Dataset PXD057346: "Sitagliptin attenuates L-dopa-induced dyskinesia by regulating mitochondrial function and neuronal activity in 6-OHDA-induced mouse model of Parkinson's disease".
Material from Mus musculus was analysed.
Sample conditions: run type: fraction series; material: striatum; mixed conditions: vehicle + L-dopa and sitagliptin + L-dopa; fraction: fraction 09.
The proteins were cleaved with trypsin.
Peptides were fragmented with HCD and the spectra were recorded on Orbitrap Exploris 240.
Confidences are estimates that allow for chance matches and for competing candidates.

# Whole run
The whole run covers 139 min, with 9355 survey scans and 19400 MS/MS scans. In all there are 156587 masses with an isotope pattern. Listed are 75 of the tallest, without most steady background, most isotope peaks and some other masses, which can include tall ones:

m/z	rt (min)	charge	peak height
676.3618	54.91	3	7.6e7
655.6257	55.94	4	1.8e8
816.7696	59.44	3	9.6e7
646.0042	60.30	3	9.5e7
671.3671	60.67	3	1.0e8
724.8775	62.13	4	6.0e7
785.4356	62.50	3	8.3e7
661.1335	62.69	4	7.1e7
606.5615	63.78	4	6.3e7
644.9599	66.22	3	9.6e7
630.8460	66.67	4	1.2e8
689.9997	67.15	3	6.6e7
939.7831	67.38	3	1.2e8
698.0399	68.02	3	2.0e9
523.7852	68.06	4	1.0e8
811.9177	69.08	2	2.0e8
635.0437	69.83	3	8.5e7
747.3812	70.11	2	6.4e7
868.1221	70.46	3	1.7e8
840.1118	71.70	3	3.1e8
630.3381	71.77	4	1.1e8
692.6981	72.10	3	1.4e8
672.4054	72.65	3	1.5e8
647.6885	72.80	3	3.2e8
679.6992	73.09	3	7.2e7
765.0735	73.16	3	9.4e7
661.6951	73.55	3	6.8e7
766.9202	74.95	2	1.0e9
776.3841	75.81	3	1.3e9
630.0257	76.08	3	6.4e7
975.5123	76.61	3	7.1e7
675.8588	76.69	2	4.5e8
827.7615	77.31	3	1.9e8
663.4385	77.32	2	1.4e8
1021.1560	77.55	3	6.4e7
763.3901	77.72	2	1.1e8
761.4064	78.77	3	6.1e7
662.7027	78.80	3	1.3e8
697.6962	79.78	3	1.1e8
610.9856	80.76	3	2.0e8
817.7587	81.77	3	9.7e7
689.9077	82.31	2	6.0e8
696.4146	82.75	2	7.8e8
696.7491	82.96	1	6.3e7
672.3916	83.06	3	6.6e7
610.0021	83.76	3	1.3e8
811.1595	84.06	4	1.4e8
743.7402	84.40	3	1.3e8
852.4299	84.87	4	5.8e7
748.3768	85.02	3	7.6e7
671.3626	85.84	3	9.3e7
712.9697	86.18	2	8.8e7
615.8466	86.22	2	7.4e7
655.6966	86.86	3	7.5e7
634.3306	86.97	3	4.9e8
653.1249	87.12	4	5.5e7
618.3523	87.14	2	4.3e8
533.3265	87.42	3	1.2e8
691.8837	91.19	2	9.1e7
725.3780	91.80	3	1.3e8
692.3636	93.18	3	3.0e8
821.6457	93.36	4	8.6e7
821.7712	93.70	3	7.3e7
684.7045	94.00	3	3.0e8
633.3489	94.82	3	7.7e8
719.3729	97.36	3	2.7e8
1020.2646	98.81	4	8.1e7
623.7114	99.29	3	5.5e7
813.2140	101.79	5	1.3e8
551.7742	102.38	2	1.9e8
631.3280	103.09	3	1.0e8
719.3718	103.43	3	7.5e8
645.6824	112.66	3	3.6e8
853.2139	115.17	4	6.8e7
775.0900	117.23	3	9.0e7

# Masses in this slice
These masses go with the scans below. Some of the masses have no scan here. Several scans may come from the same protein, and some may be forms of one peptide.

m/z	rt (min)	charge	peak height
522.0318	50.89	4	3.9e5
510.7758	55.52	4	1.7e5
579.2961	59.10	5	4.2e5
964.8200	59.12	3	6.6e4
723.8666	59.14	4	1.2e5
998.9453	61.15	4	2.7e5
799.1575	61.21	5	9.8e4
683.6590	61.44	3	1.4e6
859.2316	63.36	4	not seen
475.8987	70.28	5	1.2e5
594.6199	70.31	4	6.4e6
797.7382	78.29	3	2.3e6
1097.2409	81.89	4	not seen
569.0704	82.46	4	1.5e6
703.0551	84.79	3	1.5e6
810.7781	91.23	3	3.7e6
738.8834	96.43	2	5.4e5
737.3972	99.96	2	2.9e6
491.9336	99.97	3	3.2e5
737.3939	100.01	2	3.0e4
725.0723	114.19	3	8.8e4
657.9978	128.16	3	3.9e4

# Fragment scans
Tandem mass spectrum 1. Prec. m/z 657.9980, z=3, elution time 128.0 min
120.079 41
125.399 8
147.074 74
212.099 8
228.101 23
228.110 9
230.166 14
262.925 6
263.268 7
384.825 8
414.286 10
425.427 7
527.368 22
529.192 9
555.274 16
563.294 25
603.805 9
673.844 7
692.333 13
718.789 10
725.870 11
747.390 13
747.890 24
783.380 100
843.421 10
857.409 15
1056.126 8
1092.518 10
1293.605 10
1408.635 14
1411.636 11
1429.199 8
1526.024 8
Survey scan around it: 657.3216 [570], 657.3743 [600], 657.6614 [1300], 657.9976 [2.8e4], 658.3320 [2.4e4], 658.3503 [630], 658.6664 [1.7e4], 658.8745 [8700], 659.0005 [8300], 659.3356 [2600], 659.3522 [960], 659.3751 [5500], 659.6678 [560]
Identified fragments:
immonium F: 120.08
y1: 147.07
whole tag: 230.17
b7^2: 555.27
b3: 563.29
b4: 692.33
b10^2: 725.87
b11^2: 783.38
b7-NH3: 1092.52
Plausible peptides: {"[TMT6plex]-FADEFNRLVEDFLQ": "probable"}

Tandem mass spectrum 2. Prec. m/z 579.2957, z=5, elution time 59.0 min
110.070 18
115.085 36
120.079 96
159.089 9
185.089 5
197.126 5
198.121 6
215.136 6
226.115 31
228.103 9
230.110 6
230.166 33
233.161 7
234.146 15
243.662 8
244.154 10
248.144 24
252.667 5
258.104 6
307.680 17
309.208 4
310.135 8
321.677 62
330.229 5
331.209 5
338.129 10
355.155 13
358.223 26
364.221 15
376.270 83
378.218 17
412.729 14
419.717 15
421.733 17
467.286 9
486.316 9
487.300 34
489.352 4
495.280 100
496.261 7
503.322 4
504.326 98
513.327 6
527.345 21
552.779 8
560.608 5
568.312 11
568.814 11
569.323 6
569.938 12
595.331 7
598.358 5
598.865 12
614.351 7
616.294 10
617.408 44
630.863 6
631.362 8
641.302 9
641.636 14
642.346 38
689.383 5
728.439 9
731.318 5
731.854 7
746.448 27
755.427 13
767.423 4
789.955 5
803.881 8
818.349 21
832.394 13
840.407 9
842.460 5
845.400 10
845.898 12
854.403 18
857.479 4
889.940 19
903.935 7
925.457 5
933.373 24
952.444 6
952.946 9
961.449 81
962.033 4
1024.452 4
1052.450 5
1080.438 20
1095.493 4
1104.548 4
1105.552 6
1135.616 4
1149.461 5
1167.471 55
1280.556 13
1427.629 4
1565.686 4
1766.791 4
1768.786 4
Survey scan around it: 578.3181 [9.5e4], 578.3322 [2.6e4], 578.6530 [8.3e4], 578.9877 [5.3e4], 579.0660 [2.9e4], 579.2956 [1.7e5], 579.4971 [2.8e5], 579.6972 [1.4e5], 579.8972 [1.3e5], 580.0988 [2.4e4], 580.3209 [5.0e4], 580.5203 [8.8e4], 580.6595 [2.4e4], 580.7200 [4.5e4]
Identified fragments:
immonium H: 110.07
immonium F: 120.08
internal-PQ-CO: 198.12
internal-PQ: 226.12
internal-QE-CO: 230.11
whole tag: 230.17
y2-NH3^2: 244.15
b2^2: 248.14
y2^2: 252.67
internal-QE: 258.10
y3^2: 309.21
b3^2: 321.68
a1: 330.23
internal-PQE: 355.16
b1: 358.22
y1: 376.27
b4^2: 378.22
b5-H2O^2: 412.73
b5^2: 421.73
a2: 467.29
y2-H2O: 486.32
y2-NH3: 487.30
b2: 495.28
y2: 504.33
b7^2: 552.78
b13^3: 569.94
a3: 614.35
y3: 617.41
b15^3: 641.30
b15^3 iso1: 641.64
b3: 642.35
y4-H2O: 728.44
b10^2: 731.85
y4: 746.45
b4: 755.43
b12^2: 803.88
b5: 842.46
b13-H2O^2: 845.40
b13-NH3^2: 845.90
b13^2: 854.40
y5-NH3: 857.48
b14^2: 903.94
b15-H2O^2: 952.44
b15-NH3^2: 952.95
b15^2: 961.45
b7: 1104.55
b7 iso1: 1105.55
Plausible peptides: {"[TMT6plex]-QHFISFDSDRSGTVDPQELQK[TMT6plex]": "confident"}

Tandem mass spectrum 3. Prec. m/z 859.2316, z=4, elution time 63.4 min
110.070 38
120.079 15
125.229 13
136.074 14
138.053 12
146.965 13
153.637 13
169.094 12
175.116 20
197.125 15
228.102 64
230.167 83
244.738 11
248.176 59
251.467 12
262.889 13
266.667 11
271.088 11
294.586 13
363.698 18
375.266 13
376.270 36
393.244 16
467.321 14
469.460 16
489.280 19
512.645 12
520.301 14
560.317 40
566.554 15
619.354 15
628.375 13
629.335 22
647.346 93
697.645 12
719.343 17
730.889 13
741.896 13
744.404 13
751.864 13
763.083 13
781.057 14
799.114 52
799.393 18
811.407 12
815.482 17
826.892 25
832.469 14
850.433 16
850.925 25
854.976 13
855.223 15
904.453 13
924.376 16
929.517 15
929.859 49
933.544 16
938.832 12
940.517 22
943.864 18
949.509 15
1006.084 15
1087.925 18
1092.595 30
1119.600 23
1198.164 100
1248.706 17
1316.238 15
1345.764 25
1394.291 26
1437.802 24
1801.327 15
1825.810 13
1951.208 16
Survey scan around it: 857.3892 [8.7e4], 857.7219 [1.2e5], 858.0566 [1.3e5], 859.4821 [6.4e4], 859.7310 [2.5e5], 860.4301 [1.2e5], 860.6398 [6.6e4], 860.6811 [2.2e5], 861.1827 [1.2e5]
Identified fragments:
whole tag: 230.17
y1: 376.27
internal-PPVV: 393.24
y4^2: 467.32
b3: 489.28
b4: 560.32
a5: 619.35
y12^3: 628.38
b5-H2O: 629.34
b5: 647.35
b6: 744.40
y17^3: 799.11
y10^2: 815.48
parent-NH3^4: 854.98
parent-NH3^4 iso1: 855.22
y21^3: 929.86
y12-NH3^2: 933.54
b8: 940.52
y13^2: 1006.08
y17^2: 1198.16
y20^2: 1345.76
y21^2: 1394.29
y22^2: 1437.80
Plausible peptides: {"[TMT6plex]-TSAASPPVVPSAEQPRPIVEEELSK[TMT6plex]K[TMT6plex]": "probable"}

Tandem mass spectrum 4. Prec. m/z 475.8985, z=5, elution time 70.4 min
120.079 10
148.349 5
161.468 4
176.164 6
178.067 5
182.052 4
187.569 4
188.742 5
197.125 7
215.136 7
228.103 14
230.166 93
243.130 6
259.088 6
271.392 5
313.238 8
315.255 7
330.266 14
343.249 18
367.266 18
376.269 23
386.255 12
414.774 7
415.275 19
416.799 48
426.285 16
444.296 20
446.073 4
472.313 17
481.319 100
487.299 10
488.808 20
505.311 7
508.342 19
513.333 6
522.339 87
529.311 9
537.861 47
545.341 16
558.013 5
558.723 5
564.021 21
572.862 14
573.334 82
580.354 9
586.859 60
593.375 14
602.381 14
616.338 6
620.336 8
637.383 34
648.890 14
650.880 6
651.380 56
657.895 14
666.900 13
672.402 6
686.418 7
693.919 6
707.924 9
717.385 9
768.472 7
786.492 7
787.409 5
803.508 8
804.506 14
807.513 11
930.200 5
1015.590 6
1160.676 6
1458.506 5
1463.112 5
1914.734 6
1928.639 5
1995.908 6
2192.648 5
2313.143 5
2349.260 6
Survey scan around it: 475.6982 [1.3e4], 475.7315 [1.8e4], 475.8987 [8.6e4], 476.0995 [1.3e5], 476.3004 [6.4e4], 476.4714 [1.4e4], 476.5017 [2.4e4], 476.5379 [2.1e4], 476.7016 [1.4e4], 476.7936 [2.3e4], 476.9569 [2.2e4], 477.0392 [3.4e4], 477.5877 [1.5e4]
Identified fragments:
internal-EL-CO: 215.14
whole tag: 230.17
internal-EL: 243.13
internal-EE: 259.09
a1: 315.26
b1: 343.25
y2^2: 367.27
y1: 376.27
y3^2: 416.80
b2-H2O: 426.29
b2: 444.30
y4-H2O^2: 472.31
y4^2: 481.32
internal-K[TMT6plex]E: 487.30
b5-H2O^2: 513.33
b5^2: 522.34
y5^2: 537.86
a3: 545.34
y8^3: 564.02
b3: 573.33
b6^2: 586.86
y6-H2O^2: 593.38
y6^2: 602.38
internal-K[TMT6plex]EE: 616.34
b7^2: 651.38
y7-H2O^2: 657.90
y7^2: 666.90
b4: 686.42
b8^2: 707.92
Plausible peptides: {"[TMT6plex]-ITELK[TMT6plex]EEIEVK[TMT6plex]K[TMT6plex]": "confident"}

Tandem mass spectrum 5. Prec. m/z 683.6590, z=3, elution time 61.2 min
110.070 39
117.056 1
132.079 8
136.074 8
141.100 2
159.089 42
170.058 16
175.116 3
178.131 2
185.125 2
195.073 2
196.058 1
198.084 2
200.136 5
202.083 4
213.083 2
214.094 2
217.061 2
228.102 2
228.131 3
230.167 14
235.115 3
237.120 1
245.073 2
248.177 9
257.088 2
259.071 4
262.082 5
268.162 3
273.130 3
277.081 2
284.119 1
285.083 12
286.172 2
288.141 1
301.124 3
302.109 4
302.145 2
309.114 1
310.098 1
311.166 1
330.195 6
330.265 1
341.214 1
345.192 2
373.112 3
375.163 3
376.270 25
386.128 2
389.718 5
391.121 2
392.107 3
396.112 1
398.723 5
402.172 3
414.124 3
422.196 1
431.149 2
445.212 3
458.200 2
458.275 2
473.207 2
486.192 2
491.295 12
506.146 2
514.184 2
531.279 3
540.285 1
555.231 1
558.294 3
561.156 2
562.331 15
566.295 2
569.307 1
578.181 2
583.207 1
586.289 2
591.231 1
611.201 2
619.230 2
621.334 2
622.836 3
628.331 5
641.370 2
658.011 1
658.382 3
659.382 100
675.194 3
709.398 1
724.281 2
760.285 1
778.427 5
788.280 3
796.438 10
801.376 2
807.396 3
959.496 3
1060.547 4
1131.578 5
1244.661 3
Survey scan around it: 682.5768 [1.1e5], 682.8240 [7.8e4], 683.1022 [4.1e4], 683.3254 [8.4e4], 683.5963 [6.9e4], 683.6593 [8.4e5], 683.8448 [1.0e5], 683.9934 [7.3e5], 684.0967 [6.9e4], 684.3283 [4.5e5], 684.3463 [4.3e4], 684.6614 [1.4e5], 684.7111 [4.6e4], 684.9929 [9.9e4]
Identified fragments:
immonium H: 110.07
immonium Y: 136.07
immonium W: 159.09
internal-LA: 185.13
internal-NI-CO: 200.14
internal-NI: 228.13
whole tag: 230.17
internal-HP: 235.12
internal-DE: 245.07
internal-EM[Oxidation]-H2O: 259.07
internal-M[Oxidation]N: 262.08
internal-LAT-H2O: 268.16
internal-YH-CO: 273.13
internal-EM[Oxidation]: 277.08
internal-PAD: 284.12
internal-LAT: 286.17
internal-YH: 301.12
b2: 302.11
y4^2: 330.20
internal-NIL: 341.21
internal-EM[Oxidation]N-H2O: 373.11
internal-M[Oxidation]NI: 375.16
y1: 376.27
y5-H2O^2: 389.72
internal-EM[Oxidation]N: 391.12
internal-DEM[Oxidation]: 392.11
y5^2: 398.72
internal-TYH: 402.17
b3: 431.15
internal-ATYH: 473.21
y2: 491.30
internal-DEM[Oxidation]N: 506.15
b4-CH4SO: 514.18
y3: 562.33
y8^2: 566.30
b4: 578.18
y9^2: 622.84
y4-H2O: 641.37
y4: 659.38
b5-NH3: 675.19
y5-H2O: 778.43
b6-NH3: 788.28
y5: 796.44
y6: 959.50
y7: 1060.55
y8: 1131.58
y9: 1244.66
Plausible peptides: {"WDEM[Oxidation]NILATYHPADK[TMT6plex]": "confident"}

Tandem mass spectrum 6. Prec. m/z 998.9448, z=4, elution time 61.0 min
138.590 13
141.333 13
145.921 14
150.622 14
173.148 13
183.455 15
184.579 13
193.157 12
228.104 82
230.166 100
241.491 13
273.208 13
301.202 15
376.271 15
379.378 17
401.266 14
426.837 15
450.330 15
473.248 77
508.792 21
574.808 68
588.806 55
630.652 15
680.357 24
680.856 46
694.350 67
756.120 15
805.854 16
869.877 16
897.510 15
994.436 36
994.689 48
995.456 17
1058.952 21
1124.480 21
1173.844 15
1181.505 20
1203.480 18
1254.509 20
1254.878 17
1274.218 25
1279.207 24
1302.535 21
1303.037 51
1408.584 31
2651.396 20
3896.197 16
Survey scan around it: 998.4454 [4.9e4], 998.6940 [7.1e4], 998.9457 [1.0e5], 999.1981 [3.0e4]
Identified fragments:
whole tag: 230.17
a1: 273.21
b1: 301.20
y1: 376.27
b3: 473.25
b5^2: 508.79
b6^2: 588.81
b8^2: 694.35
y10^2: 805.85
y14^2: 1058.95
y7: 1181.51
y16^2: 1203.48
y18^2: 1302.54
y18^2 iso1: 1303.04
Plausible peptides: {"[TMT6plex]-AGDWK[TMT6plex]C[Carbamidomethyl]PNPTC[Carbamidomethyl]ENMNFSWRNEC[Carbamidomethyl]NQC[Carbamidomethyl]K[TMT6plex] isolated at M+2": "possible", "[TMT6plex]-AGDWK[TMT6plex]C[Carbamidomethyl]PNPTC[Carbamidomethyl]EN[Deamidated]MNFSWRNEC[Carbamidomethyl]NQC[Carbamidomethyl]K[TMT6plex] isolated at M+1": "unlikely", "[TMT6plex]-AGDWK[TMT6plex]C[Carbamidomethyl]PN[Deamidated]PTC[Carbamidomethyl]ENMNFSWRNEC[Carbamidomethyl]NQC[Carbamidomethyl]K[TMT6plex] isolated at M+1": "unlikely"}
A deamidated peptide is hard to tell from a heavier isotope of the unmodified one.

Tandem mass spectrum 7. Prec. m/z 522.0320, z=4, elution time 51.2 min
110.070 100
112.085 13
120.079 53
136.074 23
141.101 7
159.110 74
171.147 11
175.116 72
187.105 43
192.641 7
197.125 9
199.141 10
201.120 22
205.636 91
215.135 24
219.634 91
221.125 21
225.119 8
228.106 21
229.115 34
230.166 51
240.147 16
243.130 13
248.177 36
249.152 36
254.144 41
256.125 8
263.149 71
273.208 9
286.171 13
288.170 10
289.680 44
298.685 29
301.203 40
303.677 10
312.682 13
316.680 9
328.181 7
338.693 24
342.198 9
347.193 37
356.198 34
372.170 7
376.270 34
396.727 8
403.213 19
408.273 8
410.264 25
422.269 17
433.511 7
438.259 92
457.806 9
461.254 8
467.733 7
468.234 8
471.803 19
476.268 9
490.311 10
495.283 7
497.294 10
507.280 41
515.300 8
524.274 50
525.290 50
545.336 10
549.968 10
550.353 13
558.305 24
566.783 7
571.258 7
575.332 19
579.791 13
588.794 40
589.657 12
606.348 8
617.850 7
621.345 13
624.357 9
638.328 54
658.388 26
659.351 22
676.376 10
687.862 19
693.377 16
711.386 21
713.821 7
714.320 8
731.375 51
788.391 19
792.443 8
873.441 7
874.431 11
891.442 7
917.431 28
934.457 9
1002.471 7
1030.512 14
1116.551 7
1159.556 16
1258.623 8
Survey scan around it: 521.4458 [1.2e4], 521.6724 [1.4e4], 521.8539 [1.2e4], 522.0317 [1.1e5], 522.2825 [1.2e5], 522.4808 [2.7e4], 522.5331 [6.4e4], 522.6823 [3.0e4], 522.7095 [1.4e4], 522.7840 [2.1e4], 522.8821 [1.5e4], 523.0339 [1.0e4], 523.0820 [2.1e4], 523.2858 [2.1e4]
Identified fragments:
immonium H: 110.07
immonium R-NH3: 112.09
immonium F: 120.08
internal-SV-CO: 159.11
internal-VV-CO: 171.15
y1: 175.12
internal-SV: 187.11
internal-VV: 199.14
internal-VE-CO: 201.12
internal-EL-CO: 215.14
b2^2: 219.63
internal-EL-H2O: 225.12
internal-VE: 229.12
whole tag: 230.17
internal-EL: 243.13
b3-H2O^2: 254.14
b3^2: 263.15
a1: 273.21
internal-VSV: 286.17
y4^2: 288.17
b1: 301.20
b4-H2O^2: 303.68
b4^2: 312.68
internal-VVE: 328.18
y5^2: 338.69
internal-VEL: 342.20
b5-H2O^2: 347.19
b5^2: 356.20
internal-ELE: 372.17
b6-H2O^2: 396.73
y6^2: 403.21
a2: 410.26
b2: 438.26
y3-NH3: 461.25
y7^2: 467.73
a3: 497.29
b3-H2O: 507.28
y8^2: 524.27
b3: 525.29
y4-NH3: 558.31
y4: 575.33
y9-H2O^2: 579.79
y9^2: 588.79
b4-H2O: 606.35
b4: 624.36
y10^2: 638.33
y5-NH3: 659.35
y5: 676.38
y11^2: 687.86
b5-H2O: 693.38
b5: 711.39
y12^2: 731.38
y6-NH3: 788.39
b6-H2O: 792.44
y7-NH3: 917.43
y7: 934.46
y8-NH3: 1030.51
y9-NH3: 1159.56
y10-NH3: 1258.62
Plausible peptides: {"[TMT6plex]-AHSVSVVELEETPFRR": "confident"}

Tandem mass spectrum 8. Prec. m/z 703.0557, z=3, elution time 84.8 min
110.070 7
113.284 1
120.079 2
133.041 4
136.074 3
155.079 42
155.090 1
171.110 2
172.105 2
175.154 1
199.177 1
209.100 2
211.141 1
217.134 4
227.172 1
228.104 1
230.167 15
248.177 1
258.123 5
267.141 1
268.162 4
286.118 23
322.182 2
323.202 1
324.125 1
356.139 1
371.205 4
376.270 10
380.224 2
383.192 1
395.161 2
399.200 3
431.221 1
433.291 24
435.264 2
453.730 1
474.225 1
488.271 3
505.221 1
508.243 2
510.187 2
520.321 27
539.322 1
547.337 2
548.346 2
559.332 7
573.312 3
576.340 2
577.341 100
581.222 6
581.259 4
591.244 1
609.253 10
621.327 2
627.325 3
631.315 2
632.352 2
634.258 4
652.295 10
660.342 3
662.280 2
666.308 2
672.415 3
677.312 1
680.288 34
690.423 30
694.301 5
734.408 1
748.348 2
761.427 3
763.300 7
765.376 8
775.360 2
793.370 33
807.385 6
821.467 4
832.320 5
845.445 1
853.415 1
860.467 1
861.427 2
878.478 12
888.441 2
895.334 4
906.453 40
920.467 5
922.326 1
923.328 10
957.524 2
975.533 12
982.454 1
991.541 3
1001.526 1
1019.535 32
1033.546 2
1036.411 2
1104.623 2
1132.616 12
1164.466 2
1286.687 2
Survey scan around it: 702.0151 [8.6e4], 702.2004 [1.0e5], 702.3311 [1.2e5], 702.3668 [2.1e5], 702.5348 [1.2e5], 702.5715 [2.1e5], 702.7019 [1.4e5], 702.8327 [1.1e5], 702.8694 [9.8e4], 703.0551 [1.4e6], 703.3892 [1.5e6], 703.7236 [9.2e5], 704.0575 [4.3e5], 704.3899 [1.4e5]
Identified fragments:
immonium H: 110.07
internal-PG: 155.08
internal-LG: 171.11
internal-IL-CO: 199.18
internal-HA: 209.10
internal-LP: 211.14
internal-IL: 227.17
whole tag: 230.17
internal-LPG: 268.16
internal-PGM: 286.12
internal-HAI: 322.18
internal-GEH: 324.13
y1: 376.27
internal-GEHA: 395.16
internal-LPGM: 399.20
y2: 433.29
internal-HAIL: 435.26
b9^2: 453.73
y8^2: 488.27
y3: 520.32
y4-H2O: 559.33
y4: 577.34
a6: 581.26
b6-H2O: 591.24
b6: 609.25
a7: 652.30
b7-H2O: 662.28
y5-H2O: 672.42
b7: 680.29
y5: 690.42
a8: 765.38
b8-H2O: 775.36
b8: 793.37
y6: 821.47
y7-H2O: 860.47
y7: 878.48
b9-H2O: 888.44
b9: 906.45
y8-H2O: 957.52
y8: 975.53
a10: 991.54
b10-H2O: 1001.53
b10: 1019.54
a11: 1104.62
b11: 1132.62
b13: 1286.69
Plausible peptides: {"VGEGEHAILLLPGMLGSGK[TMT6plex]": "confident"}

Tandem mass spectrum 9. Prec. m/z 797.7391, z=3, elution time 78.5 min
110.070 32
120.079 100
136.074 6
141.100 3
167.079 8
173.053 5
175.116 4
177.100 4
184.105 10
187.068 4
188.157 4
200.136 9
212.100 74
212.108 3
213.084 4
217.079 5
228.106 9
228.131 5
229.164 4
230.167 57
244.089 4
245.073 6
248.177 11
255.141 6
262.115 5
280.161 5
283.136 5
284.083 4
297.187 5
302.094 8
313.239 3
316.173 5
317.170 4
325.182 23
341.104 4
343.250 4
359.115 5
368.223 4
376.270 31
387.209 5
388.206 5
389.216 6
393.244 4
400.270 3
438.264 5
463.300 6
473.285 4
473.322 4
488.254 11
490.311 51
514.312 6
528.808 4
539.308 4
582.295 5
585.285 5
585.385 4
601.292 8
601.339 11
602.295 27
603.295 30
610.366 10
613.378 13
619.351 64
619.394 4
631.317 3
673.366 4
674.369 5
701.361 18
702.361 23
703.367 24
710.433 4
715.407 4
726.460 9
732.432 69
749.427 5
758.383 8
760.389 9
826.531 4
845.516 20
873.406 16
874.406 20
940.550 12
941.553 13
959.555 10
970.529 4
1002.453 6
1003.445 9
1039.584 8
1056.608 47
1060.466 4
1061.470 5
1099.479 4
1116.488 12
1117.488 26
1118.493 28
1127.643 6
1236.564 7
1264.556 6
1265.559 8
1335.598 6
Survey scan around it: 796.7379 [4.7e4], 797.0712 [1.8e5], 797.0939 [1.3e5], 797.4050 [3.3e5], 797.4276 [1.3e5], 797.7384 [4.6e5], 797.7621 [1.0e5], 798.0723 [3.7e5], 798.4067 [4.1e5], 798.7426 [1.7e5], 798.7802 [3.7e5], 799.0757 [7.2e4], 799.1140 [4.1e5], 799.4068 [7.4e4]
Identified fragments:
immonium F: 120.08
internal-GD: 173.05
internal-PN-CO: 184.11
internal-EG: 187.07
internal-NI-CO: 200.14
internal-PN: 212.10
internal-DE-CO: 217.08
internal-NI: 228.13
whole tag: 230.17
internal-EN: 244.09
internal-DE: 245.07
internal-GGF: 262.12
internal-APN: 283.14
internal-GDE-H2O: 284.08
internal-GDE: 302.09
internal-PNI: 325.18
internal-GDEG: 359.12
y1: 376.27
internal-PNIL: 438.26
y2-NH3: 473.29
y2: 490.31
y7^2: 528.81
y3-H2O: 601.34
y3: 619.35
b4: 631.32
b5: 702.36
y4-NH3: 715.41
y4: 732.43
y5: 845.52
b7: 874.41
y6-H2O: 941.55
y6: 959.56
b8: 1003.45
y7-NH3: 1039.58
y7: 1056.61
b9: 1060.47
b9 iso1: 1061.47
b10-H2O: 1099.48
b10: 1117.49
b10 iso1: 1118.49
y8: 1127.64
b11: 1264.56
b11 iso1: 1265.56
b12: 1335.60
Plausible peptides: {"[TMT6plex]-DATNAGDEGGFAPNILENK[TMT6plex]": "likely"}

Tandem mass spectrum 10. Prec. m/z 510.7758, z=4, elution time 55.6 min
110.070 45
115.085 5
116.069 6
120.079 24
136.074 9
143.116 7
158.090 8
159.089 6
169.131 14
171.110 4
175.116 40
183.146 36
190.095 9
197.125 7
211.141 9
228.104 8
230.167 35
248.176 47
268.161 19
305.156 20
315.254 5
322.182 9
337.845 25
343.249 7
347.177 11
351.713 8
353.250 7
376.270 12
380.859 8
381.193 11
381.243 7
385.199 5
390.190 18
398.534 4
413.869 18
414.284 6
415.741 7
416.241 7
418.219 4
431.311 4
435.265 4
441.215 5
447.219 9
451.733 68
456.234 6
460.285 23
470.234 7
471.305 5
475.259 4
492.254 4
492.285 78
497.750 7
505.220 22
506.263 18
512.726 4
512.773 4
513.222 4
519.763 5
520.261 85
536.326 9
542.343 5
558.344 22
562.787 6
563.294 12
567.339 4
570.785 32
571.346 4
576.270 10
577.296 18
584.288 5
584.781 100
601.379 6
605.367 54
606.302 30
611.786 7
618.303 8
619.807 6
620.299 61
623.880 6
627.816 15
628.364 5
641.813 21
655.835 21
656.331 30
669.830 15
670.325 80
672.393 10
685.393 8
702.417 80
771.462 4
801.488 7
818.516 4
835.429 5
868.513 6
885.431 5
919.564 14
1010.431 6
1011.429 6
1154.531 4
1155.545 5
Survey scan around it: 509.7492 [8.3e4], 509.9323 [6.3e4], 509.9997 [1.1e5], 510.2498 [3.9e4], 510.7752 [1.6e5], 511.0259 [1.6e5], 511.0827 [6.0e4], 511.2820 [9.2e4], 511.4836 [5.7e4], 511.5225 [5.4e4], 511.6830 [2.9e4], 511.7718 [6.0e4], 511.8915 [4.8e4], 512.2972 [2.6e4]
Identified fragments:
immonium H: 110.07
immonium F: 120.08
internal-AV-CO: 143.12
y1-NH3: 158.09
internal-VP-CO: 169.13
internal-AV: 171.11
y1: 175.12
internal-PL-CO: 183.15
internal-VP: 197.13
internal-PL: 211.14
whole tag: 230.17
internal-AVP: 268.16
y2-NH3: 305.16
a1: 315.25
y2: 322.18
b1: 343.25
b6^3: 347.18
y6^2: 351.71
internal-AVPL: 381.24
b7^3: 390.19
b8^3: 413.87
y3: 435.27
b5^2: 451.73
b2: 471.31
y4-NH3: 475.26
y4: 492.29
b6^2: 520.26
b7-NH3^2: 576.27
b7^2: 584.78
y5: 605.37
b8-NH3^2: 611.79
b8^2: 620.30
b9^2: 669.83
y6-NH3: 685.39
y6: 702.42
y7: 801.49
b5-NH3: 885.43
Plausible peptides: {"[TMT6plex]-IQC[Carbamidomethyl]RDHEAVPLGIFR": "confident"}

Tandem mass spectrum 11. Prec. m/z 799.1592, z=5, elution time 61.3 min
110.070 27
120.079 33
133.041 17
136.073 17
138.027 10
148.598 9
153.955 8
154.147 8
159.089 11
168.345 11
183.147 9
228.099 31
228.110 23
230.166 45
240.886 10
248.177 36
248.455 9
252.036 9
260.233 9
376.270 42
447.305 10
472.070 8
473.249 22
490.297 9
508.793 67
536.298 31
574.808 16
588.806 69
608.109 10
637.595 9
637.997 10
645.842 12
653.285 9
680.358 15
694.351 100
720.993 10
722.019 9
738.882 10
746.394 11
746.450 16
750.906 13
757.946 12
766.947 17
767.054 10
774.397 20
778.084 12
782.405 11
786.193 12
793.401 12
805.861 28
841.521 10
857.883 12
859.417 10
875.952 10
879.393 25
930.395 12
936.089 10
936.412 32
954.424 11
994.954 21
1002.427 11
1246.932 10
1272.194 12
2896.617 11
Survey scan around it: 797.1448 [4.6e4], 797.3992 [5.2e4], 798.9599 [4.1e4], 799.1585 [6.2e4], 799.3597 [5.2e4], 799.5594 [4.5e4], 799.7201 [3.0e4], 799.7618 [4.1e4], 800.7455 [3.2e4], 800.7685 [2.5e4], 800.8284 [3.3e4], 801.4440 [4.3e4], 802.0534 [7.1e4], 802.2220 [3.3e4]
Identified fragments:
immonium F: 120.08
immonium C(cam): 133.04
immonium W: 159.09
whole tag: 230.17
y1: 376.27
b3: 473.25
b5^2: 508.79
y2: 536.30
b6^2: 588.81
b8^2: 694.35
b10^2: 793.40
y10^2: 805.86
y11^2: 879.39
y12^2: 936.41
b13^2: 994.95
Plausible peptides: {"[TMT6plex]-AGDWK[TMT6plex]C[Carbamidomethyl]PNPTC[Carbamidomethyl]ENMNFSWRNEC[Carbamidomethyl]NQC[Carbamidomethyl]K[TMT6plex] isolated at M+1": "probable"}

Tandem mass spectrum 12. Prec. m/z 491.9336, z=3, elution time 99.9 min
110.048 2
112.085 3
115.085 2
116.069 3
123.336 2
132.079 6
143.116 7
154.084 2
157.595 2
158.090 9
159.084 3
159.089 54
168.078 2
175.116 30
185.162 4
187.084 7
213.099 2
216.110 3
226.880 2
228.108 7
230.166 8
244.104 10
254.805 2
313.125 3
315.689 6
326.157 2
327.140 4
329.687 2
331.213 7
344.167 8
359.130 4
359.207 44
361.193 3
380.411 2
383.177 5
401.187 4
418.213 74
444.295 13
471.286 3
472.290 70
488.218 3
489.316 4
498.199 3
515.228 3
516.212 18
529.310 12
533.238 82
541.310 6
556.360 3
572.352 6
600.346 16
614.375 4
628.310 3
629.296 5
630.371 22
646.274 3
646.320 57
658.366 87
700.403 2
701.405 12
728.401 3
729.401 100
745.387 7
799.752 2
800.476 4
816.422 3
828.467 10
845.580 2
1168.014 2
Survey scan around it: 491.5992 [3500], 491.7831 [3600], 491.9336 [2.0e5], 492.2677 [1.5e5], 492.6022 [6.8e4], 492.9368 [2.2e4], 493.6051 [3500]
Identified fragments:
immonium R-NH3: 112.09
y1-NH3: 158.09
immonium W: 159.09
y1: 175.12
internal-GW-CO: 216.11
whole tag: 230.17
internal-GW: 244.10
a1: 331.21
y2-NH3: 344.17
internal-N[Deamidated]GW: 359.13
b1: 359.21
y2: 361.19
y3-NH3: 401.19
y3: 418.21
a2: 444.30
b2: 472.29
y4-H2O: 515.23
y4-NH3: 516.21
y4: 533.24
y5-NH3: 629.30
a3: 630.37
y5: 646.32
b3: 658.37
a4: 701.41
b4: 729.40
y6: 745.39
a5: 800.48
y7: 816.42
b5: 828.47
Plausible peptides: {"[TMT6plex]-ELWAVLN[Deamidated]GWR": "confident"}

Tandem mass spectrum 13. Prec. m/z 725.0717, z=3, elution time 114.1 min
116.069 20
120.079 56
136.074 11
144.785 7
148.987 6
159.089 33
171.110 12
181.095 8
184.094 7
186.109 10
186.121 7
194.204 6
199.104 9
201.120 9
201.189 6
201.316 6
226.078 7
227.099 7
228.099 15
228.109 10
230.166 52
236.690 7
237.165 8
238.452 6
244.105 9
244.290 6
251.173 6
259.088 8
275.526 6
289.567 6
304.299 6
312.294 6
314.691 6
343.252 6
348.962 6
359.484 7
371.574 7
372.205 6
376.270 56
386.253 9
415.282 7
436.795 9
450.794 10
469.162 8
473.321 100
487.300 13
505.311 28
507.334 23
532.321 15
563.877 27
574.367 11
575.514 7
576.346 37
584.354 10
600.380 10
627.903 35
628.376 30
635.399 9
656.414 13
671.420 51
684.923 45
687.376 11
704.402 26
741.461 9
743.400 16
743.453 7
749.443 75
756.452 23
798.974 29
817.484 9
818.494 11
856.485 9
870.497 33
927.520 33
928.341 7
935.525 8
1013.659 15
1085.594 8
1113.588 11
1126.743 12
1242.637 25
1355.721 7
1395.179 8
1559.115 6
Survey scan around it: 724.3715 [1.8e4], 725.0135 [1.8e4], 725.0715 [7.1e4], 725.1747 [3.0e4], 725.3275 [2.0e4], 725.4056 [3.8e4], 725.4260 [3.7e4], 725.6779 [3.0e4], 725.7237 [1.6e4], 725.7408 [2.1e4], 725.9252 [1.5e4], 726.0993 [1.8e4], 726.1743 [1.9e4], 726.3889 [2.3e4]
Identified fragments:
immonium F: 120.08
immonium W: 159.09
whole tag: 230.17
y2^2: 237.17
b3^2: 314.69
b1: 343.25
y1: 376.27
y2: 473.32
y3: 574.37
a3: 600.38
b3: 628.38
y4: 671.42
b4: 741.46
y5: 818.49
b5: 870.50
b6: 927.52
b7: 1113.59
b8: 1242.64
b9: 1355.72
Plausible peptides: {"[TMT6plex]-IGK[Succinyl]LEGWELFPTPK[TMT6plex]": "probable"}

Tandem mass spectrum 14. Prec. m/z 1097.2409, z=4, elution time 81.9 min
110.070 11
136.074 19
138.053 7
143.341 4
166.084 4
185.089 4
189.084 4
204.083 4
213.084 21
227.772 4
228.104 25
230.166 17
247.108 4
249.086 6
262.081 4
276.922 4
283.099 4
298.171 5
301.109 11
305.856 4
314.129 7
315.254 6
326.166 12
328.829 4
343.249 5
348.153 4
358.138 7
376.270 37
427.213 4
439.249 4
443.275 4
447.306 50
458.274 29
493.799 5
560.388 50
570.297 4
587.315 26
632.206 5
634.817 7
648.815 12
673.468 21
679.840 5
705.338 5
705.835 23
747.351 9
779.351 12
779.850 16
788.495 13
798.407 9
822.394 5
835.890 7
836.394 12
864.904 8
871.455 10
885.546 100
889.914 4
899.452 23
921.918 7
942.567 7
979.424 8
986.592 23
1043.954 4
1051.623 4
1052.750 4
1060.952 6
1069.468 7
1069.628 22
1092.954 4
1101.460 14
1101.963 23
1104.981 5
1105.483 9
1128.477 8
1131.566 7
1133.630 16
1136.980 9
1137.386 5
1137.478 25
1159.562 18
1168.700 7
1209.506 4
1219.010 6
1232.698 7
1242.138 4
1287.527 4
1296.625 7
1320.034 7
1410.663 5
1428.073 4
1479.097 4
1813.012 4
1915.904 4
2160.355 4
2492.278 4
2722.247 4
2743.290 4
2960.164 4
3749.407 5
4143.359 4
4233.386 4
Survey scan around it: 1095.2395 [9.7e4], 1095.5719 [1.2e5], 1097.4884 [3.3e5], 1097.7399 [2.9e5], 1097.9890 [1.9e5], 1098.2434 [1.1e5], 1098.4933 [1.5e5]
Identified fragments:
immonium H: 110.07
immonium Y: 136.07
internal-PD-CO: 185.09
internal-PD: 213.08
whole tag: 230.17
internal-VM[Oxidation]: 247.11
internal-M[Oxidation]T: 249.09
internal-NM[Oxidation]: 262.08
internal-EGN-H2O: 283.10
internal-EGN: 301.11
internal-TPD: 314.13
a1: 315.25
internal-PDI: 326.17
b1: 343.25
internal-VM[Oxidation]T: 348.15
y1: 376.27
internal-TPDI: 427.21
internal-PDIL: 439.25
y6^2: 443.28
y2: 447.31
b2: 458.27
y7^2: 493.80
y3: 560.39
b3: 587.32
b9^2: 648.82
y4: 673.47
b10^2: 705.84
b11^2: 779.35
b11^2 iso1: 779.85
y5: 788.50
b5: 798.41
b12^2: 835.89
b12^2 iso1: 836.39
a6: 871.46
y6: 885.55
b6: 899.45
b14^2: 921.92
b15^2: 979.42
y7: 986.59
b16^2: 1043.95
y8-CH4SO: 1069.63
b17-NH3^2: 1092.95
b17^2: 1101.46
b17^2 iso1: 1101.96
a8: 1131.57
y8: 1133.63
b18^2: 1136.98
b8: 1159.56
y9-CH4SO: 1168.70
b19-H2O^2: 1209.51
y9: 1232.70
b9: 1296.63
b10: 1410.66
Plausible peptides: {"[TMT6plex]-IDEPNTPYHNM[Oxidation]IGDDEDAYSDSEGNEVM[Oxidation]TPDILAK[TMT6plex]": "confident"}

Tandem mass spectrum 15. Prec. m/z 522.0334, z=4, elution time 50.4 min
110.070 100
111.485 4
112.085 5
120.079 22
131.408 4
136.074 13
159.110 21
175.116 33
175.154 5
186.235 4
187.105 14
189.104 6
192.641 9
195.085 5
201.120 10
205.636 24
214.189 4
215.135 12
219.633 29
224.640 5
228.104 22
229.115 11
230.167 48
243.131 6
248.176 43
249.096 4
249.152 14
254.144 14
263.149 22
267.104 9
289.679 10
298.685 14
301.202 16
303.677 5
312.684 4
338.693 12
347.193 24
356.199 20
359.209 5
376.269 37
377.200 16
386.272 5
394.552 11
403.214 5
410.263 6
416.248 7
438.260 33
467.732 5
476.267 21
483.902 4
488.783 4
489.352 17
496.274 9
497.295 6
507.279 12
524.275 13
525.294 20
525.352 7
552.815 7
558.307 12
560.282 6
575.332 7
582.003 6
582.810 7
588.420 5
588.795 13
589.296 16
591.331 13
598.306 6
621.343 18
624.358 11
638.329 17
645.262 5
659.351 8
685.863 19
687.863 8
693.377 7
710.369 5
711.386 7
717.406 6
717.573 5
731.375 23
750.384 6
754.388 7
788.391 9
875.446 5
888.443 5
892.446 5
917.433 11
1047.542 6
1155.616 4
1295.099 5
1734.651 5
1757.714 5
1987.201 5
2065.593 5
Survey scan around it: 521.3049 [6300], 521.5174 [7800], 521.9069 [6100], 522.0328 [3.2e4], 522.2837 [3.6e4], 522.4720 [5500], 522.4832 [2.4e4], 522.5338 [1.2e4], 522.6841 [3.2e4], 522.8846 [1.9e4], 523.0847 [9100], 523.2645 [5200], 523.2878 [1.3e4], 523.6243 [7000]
The same precursor as scan 7. Recurring here: scan 7's y5^2, y6^2, y7^2, y8^2, y9^2, y10^2, y11^2 and y12^2.
Identified fragments:
immonium H: 110.07
immonium R-NH3: 112.09
immonium F: 120.08
internal-SV-CO: 159.11
y1: 175.12
internal-SV: 187.11
internal-VE-CO: 201.12
internal-EL-CO: 215.14
b2^2: 219.63
internal-VE: 229.12
whole tag: 230.17
internal-EL: 243.13
b3-H2O^2: 254.14
b3^2: 263.15
b1: 301.20
b4-H2O^2: 303.68
b4^2: 312.68
y5^2: 338.69
b5-H2O^2: 347.19
b5^2: 356.20
y6^2: 403.21
a2: 410.26
b2: 438.26
y7^2: 467.73
a3: 497.30
b3-H2O: 507.28
y8^2: 524.28
b3: 525.29
y4-NH3: 558.31
y4: 575.33
y9^2: 588.80
y9^2 iso1: 589.30
b4: 624.36
y10^2: 638.33
y5-NH3: 659.35
y11^2: 687.86
b5-H2O: 693.38
b5: 711.39
y12^2: 731.38
y6-NH3: 788.39
y7-NH3: 917.43
y8: 1047.54
Plausible peptides: {"[TMT6plex]-AHSVSVVELEETPFRR": "confident"}

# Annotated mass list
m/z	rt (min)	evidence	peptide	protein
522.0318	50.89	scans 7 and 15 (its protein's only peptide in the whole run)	[TMT6plex]-AHSVSVVELEETPFRR	Aifm3 (rests on one peptide)
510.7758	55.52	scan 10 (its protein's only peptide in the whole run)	[TMT6plex]-IQC[Carbamidomethyl]RDHEAVPLGIFR	Tpgs1 (rests on one peptide)
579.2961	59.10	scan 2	[TMT6plex]-QHFISFDSDRSGTVDPQELQK[TMT6plex]	Sri
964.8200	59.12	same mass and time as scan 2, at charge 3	[TMT6plex]-QHFISFDSDRSGTVDPQELQK[TMT6plex]	Sri
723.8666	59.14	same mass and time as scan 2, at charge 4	[TMT6plex]-QHFISFDSDRSGTVDPQELQK[TMT6plex]	Sri
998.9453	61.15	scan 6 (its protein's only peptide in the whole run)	[TMT6plex]-AGDWK[TMT6plex]C[Carbamidomethyl]PNPTC[Carbamidomethyl]ENMNFSWRNEC[Carbamidomethyl]NQC[Carbamidomethyl]K[TMT6plex] isolated at M+2 (uncertain)	Fus (rests on one peptide)
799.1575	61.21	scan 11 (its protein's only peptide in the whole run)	[TMT6plex]-AGDWK[TMT6plex]C[Carbamidomethyl]PNPTC[Carbamidomethyl]ENMNFSWRNEC[Carbamidomethyl]NQC[Carbamidomethyl]K[TMT6plex] isolated at M+1	Fus (rests on one peptide)
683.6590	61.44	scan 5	WDEM[Oxidation]NILATYHPADK[TMT6plex]	Ppp1r2
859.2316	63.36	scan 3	[TMT6plex]-TSAASPPVVPSAEQPRPIVEEELSK[TMT6plex]K[TMT6plex]	Ppp1r2
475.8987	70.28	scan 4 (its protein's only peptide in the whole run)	[TMT6plex]-ITELK[TMT6plex]EEIEVK[TMT6plex]K[TMT6plex]	Pfdn4 (rests on one peptide)
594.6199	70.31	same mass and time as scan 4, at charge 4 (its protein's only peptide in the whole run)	[TMT6plex]-ITELK[TMT6plex]EEIEVK[TMT6plex]K[TMT6plex]	Pfdn4 (rests on one peptide)
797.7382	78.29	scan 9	[TMT6plex]-DATNAGDEGGFAPNILENK[TMT6plex] (uncertain)	-
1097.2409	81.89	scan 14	[TMT6plex]-IDEPNTPYHNM[Oxidation]IGDDEDAYSDSEGNEVM[Oxidation]TPDILAK[TMT6plex]	Ppp1r2
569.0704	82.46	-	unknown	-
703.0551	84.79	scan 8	VGEGEHAILLLPGMLGSGK[TMT6plex]	Bphl
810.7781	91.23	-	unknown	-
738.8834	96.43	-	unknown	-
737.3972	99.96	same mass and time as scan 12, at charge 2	[TMT6plex]-ELWAVLN[Deamidated]GWR	Sri
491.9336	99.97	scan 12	[TMT6plex]-ELWAVLN[Deamidated]GWR	Sri
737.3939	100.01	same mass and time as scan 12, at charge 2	[TMT6plex]-ELWAVLN[Deamidated]GWR	Sri
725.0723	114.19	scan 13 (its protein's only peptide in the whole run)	[TMT6plex]-IGK[Succinyl]LEGWELFPTPK[TMT6plex]	Ndufa11 (rests on one peptide)
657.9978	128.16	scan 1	[TMT6plex]-FADEFNRLVEDFLQ	Bphl

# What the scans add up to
- Scans 1 and 8: 2 peptides of Serine hydrolase BPHL (Bphl, Q8R164). These scans cover residues 56-74 and 278-291 of its 291 residues.
- Scans 2 and 12: 2 peptides of Sorcin (Sri, Q6P069). These scans cover residues 97-127 of its 198 residues.
- Scans 3, 5 and 14: 3 peptides of Protein phosphatase inhibitor 2 (Ppp1r2, Q9DCL8). These scans cover residues 19-44, 48-62 and 69-103 of its 206 residues.